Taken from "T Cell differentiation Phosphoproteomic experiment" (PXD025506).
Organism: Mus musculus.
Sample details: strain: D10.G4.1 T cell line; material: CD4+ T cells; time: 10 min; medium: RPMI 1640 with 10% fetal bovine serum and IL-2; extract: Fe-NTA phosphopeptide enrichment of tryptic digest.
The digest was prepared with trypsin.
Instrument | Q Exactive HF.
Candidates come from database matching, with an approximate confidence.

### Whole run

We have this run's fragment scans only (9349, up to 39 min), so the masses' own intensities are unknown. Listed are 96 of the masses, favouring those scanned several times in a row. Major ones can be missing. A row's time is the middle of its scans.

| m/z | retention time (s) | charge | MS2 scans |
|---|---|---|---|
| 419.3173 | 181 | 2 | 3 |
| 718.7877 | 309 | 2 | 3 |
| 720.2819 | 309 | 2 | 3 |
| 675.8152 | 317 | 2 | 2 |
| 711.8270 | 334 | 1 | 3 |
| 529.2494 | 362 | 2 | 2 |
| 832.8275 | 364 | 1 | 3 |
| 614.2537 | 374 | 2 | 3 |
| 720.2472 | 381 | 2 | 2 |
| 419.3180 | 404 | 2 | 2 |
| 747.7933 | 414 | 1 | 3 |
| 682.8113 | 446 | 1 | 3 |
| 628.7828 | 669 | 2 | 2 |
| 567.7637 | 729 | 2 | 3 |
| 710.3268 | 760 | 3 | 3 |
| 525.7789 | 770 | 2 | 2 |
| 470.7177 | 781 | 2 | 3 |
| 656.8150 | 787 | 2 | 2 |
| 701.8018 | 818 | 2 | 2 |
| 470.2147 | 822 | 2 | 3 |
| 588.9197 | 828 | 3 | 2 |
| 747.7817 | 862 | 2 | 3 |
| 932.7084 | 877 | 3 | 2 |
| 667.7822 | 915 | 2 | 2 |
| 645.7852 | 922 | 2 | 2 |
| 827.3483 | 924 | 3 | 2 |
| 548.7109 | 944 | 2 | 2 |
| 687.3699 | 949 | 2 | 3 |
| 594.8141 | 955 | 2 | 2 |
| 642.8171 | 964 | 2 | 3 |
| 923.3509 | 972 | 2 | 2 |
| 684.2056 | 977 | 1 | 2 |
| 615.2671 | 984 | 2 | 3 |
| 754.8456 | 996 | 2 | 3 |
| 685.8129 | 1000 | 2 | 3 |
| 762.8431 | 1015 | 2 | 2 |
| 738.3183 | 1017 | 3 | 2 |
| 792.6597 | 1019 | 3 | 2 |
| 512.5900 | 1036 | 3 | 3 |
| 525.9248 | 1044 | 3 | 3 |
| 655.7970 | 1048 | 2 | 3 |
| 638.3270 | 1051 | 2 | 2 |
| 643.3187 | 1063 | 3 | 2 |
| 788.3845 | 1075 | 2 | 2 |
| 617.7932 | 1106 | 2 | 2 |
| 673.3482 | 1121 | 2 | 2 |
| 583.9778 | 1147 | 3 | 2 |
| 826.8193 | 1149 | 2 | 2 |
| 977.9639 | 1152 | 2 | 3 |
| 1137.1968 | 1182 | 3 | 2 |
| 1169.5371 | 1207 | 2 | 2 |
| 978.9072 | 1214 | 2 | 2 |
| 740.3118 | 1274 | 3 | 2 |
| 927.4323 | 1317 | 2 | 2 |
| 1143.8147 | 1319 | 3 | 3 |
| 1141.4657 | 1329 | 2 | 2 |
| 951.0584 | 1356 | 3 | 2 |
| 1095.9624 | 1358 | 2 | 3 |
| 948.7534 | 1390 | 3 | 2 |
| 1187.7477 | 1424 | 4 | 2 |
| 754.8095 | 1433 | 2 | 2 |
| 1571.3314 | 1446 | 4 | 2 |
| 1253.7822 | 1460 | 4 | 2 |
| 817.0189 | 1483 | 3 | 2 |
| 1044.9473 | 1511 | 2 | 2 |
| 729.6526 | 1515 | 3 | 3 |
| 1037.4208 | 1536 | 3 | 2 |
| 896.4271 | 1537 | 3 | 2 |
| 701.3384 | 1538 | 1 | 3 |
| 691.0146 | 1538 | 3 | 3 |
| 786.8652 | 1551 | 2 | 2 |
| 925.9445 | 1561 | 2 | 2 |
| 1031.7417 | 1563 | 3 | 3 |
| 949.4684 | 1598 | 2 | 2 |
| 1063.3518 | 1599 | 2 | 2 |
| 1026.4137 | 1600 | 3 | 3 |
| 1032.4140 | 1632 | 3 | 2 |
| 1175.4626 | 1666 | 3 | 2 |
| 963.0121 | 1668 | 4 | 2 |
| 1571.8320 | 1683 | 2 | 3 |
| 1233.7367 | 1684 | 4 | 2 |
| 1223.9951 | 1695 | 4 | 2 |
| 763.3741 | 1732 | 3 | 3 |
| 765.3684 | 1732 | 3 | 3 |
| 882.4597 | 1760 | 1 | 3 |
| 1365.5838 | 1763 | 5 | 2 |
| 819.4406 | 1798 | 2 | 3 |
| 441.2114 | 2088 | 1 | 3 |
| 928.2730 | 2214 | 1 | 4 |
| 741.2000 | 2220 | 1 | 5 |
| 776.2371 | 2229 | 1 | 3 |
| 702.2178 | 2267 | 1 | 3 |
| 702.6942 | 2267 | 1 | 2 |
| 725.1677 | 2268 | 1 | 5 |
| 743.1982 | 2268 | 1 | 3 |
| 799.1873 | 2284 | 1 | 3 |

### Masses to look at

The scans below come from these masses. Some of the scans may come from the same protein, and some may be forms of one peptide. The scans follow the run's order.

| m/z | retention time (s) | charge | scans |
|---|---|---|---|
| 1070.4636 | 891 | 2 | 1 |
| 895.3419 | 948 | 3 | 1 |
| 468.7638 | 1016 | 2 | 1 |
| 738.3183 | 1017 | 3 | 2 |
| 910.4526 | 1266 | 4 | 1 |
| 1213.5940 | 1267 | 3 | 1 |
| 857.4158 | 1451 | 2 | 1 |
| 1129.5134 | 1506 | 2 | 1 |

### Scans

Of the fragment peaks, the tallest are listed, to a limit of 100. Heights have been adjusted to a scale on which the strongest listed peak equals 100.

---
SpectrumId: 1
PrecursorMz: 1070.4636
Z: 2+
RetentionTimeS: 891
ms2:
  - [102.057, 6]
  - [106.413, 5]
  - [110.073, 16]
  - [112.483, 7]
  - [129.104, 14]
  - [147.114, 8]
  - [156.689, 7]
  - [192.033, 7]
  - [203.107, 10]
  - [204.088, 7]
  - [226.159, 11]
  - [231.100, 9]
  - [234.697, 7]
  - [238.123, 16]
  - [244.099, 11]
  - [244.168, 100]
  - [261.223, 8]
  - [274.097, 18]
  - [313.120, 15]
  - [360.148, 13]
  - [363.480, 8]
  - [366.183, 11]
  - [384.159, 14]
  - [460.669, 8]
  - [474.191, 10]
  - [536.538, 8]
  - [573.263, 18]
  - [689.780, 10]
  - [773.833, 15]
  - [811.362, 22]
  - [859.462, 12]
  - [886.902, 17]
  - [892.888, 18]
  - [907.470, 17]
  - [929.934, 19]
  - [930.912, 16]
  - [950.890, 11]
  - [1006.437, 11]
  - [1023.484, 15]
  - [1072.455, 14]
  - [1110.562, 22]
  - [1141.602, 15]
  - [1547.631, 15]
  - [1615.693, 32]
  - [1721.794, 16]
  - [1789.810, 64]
Assignments:
102.057 imm. E
129.104 y1-H2O
147.114 y1
203.107 a2
226.159 y2-H2O
231.100 b2
244.168 y2
360.148 b3
474.191 b4
573.263 b5
859.462 y8
1141.602 y11
Candidate sequences:
  TEENVSDGS[Phospho]PNAGTVEQTPK - fair
  TEENVS[Phospho]DGSPNAGTVEQTPK - speculative

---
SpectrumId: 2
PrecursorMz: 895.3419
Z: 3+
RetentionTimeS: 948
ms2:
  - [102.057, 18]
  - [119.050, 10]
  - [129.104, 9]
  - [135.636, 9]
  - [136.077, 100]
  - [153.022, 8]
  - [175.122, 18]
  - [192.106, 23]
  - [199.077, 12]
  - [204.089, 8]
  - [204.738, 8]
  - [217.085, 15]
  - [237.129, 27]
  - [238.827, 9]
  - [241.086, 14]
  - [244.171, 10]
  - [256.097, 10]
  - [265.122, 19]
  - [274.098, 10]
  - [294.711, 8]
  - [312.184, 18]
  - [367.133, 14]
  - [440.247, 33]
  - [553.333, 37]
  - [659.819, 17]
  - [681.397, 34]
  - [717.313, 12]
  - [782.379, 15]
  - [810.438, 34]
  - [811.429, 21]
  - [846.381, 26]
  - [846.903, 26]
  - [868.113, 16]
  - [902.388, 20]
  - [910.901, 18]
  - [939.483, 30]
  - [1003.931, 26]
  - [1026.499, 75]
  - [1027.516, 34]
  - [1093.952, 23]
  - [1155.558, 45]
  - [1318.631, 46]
Assignments: nothing assigned
Candidate sequences: none found

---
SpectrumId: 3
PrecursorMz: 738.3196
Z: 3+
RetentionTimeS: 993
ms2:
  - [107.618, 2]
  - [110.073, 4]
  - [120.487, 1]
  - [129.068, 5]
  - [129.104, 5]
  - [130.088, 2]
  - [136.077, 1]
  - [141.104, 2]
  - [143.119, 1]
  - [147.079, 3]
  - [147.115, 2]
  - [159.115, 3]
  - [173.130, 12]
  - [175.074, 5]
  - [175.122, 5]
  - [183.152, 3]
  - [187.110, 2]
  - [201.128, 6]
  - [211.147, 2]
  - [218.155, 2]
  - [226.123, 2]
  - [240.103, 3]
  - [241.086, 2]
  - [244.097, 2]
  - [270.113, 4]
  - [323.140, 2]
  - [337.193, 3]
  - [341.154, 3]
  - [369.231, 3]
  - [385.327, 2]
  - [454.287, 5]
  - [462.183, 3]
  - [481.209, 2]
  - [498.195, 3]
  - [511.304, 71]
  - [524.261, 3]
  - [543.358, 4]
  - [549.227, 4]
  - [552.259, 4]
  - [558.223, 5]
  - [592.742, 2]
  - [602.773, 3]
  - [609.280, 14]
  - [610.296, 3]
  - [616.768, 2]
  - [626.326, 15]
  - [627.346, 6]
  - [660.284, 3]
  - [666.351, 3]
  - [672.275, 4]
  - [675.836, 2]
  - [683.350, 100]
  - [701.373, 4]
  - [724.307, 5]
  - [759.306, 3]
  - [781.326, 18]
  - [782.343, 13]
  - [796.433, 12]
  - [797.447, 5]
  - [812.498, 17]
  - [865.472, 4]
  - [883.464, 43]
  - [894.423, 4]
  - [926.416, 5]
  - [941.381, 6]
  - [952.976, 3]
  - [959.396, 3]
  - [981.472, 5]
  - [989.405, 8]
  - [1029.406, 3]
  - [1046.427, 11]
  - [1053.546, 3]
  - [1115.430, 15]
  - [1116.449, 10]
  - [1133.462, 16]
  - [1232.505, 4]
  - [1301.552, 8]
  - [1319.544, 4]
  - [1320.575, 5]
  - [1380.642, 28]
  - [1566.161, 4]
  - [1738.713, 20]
Assignments:
110.073 imm. H
147.079 a2
159.115 int(SV-CO)
175.074 b2
175.122 y1
183.152 int(PL-CO)
187.110 int(SV)
211.147 int(PL)
244.097 b3-H2O
454.287 y4-H3PO4
511.304 y5-H3PO4
552.259 y4
558.223 b12-H2O^2
609.280 y5
616.768 b13^2
626.326 y6-H3PO4
660.284 b14^2
672.275 b7
683.350 y7-H3PO4
724.307 y6
759.306 b8
781.326 y7
796.433 y8-H3PO4
883.464 y9-H3PO4
894.423 y8
989.405 b10
1046.427 b11
1115.430 b12-H2O
1133.462 b12
1232.505 b13
1301.552 b14-H2O
1319.544 b14
Candidate sequences:
  SSSGSEHSTEGSVSLGDGPLS[Phospho]R - good

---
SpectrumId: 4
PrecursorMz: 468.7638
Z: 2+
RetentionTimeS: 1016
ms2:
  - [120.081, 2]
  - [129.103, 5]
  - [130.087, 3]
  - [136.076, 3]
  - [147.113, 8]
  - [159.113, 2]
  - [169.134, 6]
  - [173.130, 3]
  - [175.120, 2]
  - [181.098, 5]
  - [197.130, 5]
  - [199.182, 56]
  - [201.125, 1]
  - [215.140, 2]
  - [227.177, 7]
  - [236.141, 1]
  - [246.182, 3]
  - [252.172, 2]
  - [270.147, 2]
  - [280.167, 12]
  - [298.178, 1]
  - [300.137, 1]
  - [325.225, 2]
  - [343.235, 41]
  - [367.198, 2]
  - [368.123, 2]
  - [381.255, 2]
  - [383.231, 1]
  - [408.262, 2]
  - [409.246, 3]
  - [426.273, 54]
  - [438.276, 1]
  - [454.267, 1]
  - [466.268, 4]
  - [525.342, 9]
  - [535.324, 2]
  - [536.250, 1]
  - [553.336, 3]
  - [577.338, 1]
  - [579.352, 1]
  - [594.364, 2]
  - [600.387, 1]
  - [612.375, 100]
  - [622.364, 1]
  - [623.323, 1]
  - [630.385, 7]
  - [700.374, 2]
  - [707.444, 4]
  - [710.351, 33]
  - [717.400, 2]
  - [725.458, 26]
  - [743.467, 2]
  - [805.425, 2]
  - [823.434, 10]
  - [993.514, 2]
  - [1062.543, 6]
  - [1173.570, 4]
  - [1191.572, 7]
Assignments:
129.103 y1-H2O
130.087 y1-NH3
147.113 y1
169.134 int(PV-CO)
173.130 int(IS-CO)
197.130 int(PV)
199.182 a2
201.125 int(IS)
227.177 b2
246.182 y2
325.225 y3-H2O
343.235 y3
368.123 int(SVT[Phospho])
426.273 y4-H3PO4
525.342 y5-H3PO4
612.375 y6-H3PO4
623.323 y5
710.351 y6
725.458 y7-H3PO4
805.425 y7-H2O
823.434 y7
Candidate sequences:
  IISVT[Phospho]PVK - firm

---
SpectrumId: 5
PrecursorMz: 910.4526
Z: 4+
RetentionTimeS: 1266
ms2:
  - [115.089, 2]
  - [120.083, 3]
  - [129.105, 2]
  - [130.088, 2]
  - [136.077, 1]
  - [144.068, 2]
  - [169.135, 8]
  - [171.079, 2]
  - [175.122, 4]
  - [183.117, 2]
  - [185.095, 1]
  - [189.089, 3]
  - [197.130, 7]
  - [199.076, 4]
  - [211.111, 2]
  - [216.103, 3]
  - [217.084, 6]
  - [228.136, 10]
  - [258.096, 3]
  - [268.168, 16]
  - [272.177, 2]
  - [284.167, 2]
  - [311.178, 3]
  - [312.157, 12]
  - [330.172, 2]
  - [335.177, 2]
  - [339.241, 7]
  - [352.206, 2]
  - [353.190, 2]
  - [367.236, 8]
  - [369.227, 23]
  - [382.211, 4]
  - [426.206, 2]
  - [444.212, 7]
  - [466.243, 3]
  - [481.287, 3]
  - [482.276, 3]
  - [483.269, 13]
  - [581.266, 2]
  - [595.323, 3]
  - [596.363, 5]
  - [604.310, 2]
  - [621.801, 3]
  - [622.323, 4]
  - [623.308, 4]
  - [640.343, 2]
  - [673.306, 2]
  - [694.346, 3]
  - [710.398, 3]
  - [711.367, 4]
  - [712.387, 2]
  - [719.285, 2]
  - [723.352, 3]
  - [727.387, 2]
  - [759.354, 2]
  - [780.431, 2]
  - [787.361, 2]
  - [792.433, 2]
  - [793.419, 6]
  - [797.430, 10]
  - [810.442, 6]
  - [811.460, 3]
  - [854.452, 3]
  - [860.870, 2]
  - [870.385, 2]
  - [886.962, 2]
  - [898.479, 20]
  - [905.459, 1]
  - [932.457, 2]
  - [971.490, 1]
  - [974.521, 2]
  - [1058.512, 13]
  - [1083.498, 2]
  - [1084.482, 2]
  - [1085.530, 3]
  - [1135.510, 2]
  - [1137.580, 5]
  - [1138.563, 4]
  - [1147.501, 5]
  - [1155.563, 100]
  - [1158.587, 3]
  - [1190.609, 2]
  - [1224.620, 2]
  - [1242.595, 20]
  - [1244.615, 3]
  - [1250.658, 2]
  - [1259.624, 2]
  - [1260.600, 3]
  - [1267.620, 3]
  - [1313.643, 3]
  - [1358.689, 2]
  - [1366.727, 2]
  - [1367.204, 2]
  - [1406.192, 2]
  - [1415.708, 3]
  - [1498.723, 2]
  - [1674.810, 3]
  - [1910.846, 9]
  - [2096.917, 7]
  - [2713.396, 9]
Assignments:
169.135 int(PV-CO)
175.122 y1
185.095 int(PS)
189.089 a2
197.130 int(PV)
199.076 b2-H2O
217.084 b2
228.136 int(LN)
268.168 int(PVA)
272.177 y2
312.157 b3-H2O
330.172 b3
367.236 int(PVAV)
369.227 y3
382.211 int(NPVA)
426.206 b4-H2O
444.212 b4
466.243 y4-NH3
483.269 y4
596.363 y5
621.801 y11^2
622.323 b6-H2O
623.308 b6-NH3
673.306 int(PC[Carbamidomethyl]TSNI)
694.346 b7-NH3
710.398 y6
711.367 b7
792.433 b8-H2O
793.419 b8-NH3
797.430 y7
810.442 b8
898.479 y8
1058.512 y9
1155.563 y10
1224.620 y24-H3PO4^2
1242.595 y11
1260.600 b12
1313.643 y12
1415.708 y28-H3PO4^2
Candidate sequences:
  DTLNPVAVPVSS[Phospho]PTATKPSPANTASPC[Carbamidomethyl]TSNINPPR - fair
  DTLNPVAVPVSSPTATKPS[Phospho]PANTASPC[Carbamidomethyl]TSNINPPR - speculative
  DTLNPVAVPVS[Phospho]SPTATKPSPANTASPC[Carbamidomethyl]TSNINPPR - speculative

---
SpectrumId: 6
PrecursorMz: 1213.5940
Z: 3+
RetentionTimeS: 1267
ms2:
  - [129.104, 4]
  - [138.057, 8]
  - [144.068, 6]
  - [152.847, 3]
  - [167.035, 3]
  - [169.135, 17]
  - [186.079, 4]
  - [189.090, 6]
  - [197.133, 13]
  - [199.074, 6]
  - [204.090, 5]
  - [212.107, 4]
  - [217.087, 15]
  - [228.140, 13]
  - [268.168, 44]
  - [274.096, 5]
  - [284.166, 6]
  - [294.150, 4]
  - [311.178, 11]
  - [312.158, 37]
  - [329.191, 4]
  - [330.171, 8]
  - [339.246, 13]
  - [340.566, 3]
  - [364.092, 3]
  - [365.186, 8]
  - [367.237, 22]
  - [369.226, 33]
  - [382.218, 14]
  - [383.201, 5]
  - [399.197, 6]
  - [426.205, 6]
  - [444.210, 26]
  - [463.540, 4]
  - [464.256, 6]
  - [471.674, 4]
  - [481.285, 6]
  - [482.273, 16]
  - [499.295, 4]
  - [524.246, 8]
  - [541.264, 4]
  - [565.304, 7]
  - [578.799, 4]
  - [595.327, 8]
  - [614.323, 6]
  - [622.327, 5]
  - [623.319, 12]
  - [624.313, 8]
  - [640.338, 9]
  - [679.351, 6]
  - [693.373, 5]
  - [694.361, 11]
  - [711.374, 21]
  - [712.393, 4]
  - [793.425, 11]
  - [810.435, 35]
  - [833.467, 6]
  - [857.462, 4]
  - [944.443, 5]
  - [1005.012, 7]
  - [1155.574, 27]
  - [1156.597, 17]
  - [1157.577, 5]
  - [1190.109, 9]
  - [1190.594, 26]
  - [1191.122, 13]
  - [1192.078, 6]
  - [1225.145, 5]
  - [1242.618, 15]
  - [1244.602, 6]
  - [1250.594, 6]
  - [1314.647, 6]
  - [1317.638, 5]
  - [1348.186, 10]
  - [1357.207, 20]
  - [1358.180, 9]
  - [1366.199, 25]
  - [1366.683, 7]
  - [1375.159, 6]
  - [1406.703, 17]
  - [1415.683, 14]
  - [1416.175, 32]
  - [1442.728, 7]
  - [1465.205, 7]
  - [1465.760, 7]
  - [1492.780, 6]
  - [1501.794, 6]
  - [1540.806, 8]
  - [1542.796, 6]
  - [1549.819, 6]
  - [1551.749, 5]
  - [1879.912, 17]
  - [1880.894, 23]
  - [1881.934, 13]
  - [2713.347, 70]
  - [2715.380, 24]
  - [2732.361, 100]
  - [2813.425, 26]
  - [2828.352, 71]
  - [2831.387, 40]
Assignments:
189.090 a2
199.074 b2-H2O
217.087 b2
268.168 int(PVA)
284.166 int(PVS)
312.158 b3-H2O
330.171 b3
367.237 int(PVAV)
369.226 y3
426.205 b4-H2O
444.210 b4
499.295 int(PTATK)
524.246 b5-NH3
541.264 b5
622.327 b6-H2O
623.319 b6-NH3
640.338 b6
693.373 y6-NH3
694.361 b7-NH3
711.374 b7
793.425 b8-NH3
810.435 b8
1005.012 y19^2
1155.574 y10
1190.109 y23^2
1190.594 b24-NH3^2
1242.618 b25^2
1317.638 y26-H3PO4^2
1366.199 y27-H3PO4^2
1415.683 y28-H3PO4^2
1416.175 b29-H3PO4^2
1465.205 b29^2
1880.894 y18
2831.387 b29-H3PO4
Candidate sequences:
  DTLNPVAVPVSS[Phospho]PTATKPSPANTASPC[Carbamidomethyl]TSNINPPR - fair
  DTLNPVAVPVS[Phospho]SPTATKPSPANTASPC[Carbamidomethyl]TSNINPPR - speculative

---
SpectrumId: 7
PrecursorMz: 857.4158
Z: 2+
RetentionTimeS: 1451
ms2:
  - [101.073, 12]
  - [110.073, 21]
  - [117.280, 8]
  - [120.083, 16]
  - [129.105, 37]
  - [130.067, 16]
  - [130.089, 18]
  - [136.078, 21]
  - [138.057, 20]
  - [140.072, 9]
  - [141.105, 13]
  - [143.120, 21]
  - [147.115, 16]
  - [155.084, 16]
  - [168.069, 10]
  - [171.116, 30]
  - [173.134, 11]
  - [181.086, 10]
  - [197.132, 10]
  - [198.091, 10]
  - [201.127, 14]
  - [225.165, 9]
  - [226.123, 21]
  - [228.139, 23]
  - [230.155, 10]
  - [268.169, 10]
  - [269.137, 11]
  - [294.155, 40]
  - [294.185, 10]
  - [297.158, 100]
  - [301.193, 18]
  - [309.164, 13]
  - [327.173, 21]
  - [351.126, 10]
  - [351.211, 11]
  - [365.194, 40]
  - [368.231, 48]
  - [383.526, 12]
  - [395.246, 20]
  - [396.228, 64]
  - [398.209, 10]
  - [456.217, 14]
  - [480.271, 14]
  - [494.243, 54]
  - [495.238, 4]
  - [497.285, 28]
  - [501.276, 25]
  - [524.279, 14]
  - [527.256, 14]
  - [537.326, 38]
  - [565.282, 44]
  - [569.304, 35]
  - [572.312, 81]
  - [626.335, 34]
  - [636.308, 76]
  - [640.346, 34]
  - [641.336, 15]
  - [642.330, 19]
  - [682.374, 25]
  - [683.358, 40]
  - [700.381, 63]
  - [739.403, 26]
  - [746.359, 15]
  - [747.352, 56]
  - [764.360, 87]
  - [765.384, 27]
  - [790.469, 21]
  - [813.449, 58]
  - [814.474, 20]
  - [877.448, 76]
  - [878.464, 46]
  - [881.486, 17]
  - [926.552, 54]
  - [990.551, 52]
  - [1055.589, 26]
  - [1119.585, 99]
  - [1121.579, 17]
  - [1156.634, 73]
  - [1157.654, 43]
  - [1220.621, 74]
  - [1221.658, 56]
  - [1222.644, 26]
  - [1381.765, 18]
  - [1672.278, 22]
Assignments:
101.073 imm. Q
129.105 y1-H2O
130.089 y1-NH3
143.120 a2
147.115 y1
171.116 b2
228.139 b3
294.155 y2
297.158 b4-H3PO4
365.194 y3
396.228 b5-H3PO4
497.285 b6-H3PO4
572.312 y6-CH4SO
636.308 y6
739.403 b8-H3PO4
746.359 y7-H2O
747.352 y7-NH3
764.360 y7
813.449 y8-CH4SO
877.448 y8
990.551 y9
1119.585 y10
1156.634 y11-CH4SO
1220.621 y11
Candidate sequences:
  VAGS[Phospho]VTELIQAAEAM[Oxidation]K - good

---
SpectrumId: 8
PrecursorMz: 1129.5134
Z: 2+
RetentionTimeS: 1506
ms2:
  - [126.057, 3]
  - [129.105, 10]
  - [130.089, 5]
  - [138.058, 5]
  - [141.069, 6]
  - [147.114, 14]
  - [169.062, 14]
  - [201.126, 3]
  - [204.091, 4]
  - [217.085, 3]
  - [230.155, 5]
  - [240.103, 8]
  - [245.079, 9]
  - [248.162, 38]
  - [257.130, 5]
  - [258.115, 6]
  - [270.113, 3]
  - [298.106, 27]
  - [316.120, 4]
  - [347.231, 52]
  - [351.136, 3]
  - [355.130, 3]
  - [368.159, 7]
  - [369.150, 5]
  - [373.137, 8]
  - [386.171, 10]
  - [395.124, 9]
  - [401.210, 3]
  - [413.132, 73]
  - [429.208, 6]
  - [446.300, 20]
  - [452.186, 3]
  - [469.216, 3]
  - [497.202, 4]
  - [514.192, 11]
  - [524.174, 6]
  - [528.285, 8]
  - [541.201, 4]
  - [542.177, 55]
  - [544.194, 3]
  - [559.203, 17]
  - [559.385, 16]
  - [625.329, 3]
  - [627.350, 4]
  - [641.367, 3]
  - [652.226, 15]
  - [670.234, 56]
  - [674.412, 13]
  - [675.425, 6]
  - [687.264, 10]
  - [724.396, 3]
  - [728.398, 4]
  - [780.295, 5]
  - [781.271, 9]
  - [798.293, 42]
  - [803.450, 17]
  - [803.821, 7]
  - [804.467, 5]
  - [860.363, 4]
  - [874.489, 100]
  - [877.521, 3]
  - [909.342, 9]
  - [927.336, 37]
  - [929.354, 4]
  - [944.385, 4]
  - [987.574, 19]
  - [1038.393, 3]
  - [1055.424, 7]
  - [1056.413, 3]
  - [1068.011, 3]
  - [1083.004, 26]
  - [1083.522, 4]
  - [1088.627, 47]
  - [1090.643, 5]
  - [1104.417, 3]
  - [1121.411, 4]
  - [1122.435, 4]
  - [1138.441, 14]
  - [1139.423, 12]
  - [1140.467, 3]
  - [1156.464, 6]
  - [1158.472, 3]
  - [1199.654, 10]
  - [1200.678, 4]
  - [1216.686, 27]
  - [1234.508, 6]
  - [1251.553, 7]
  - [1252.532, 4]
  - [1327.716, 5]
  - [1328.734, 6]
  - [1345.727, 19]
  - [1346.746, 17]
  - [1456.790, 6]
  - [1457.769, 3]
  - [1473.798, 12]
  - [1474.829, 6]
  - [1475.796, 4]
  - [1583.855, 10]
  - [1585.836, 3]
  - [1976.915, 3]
Assignments: nothing assigned
Candidate sequences: unknown

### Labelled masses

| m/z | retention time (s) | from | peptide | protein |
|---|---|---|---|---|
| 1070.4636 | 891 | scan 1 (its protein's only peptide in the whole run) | TEENVSDGS[Phospho]PNAGTVEQTPK (site uncertain) | Cdkn1b (rests on one peptide) |
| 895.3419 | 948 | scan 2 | no label | - |
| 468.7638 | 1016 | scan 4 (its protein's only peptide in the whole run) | IISVT[Phospho]PVK | Pds5a (rests on one peptide) |
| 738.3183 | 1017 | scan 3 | SSSGSEHSTEGSVSLGDGPLS[Phospho]R | Larp4 |
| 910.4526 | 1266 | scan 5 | DTLNPVAVPVSS[Phospho]PTATKPSPANTASPC[Carbamidomethyl]TSNINPPR (site uncertain) | Larp4 |
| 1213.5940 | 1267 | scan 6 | DTLNPVAVPVSS[Phospho]PTATKPSPANTASPC[Carbamidomethyl]TSNINPPR (site uncertain) | Larp4 |
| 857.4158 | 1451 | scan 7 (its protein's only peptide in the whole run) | VAGS[Phospho]VTELIQAAEAM[Oxidation]K | Tln1 (rests on one peptide) |
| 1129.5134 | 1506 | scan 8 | no label | - |

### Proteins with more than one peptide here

- Scans 3, 5 and 6: 2 peptides of La-related protein 4 (Larp4, Q8BWW4). These scans cover residues 376-397 and 568-602 of its 719 residues.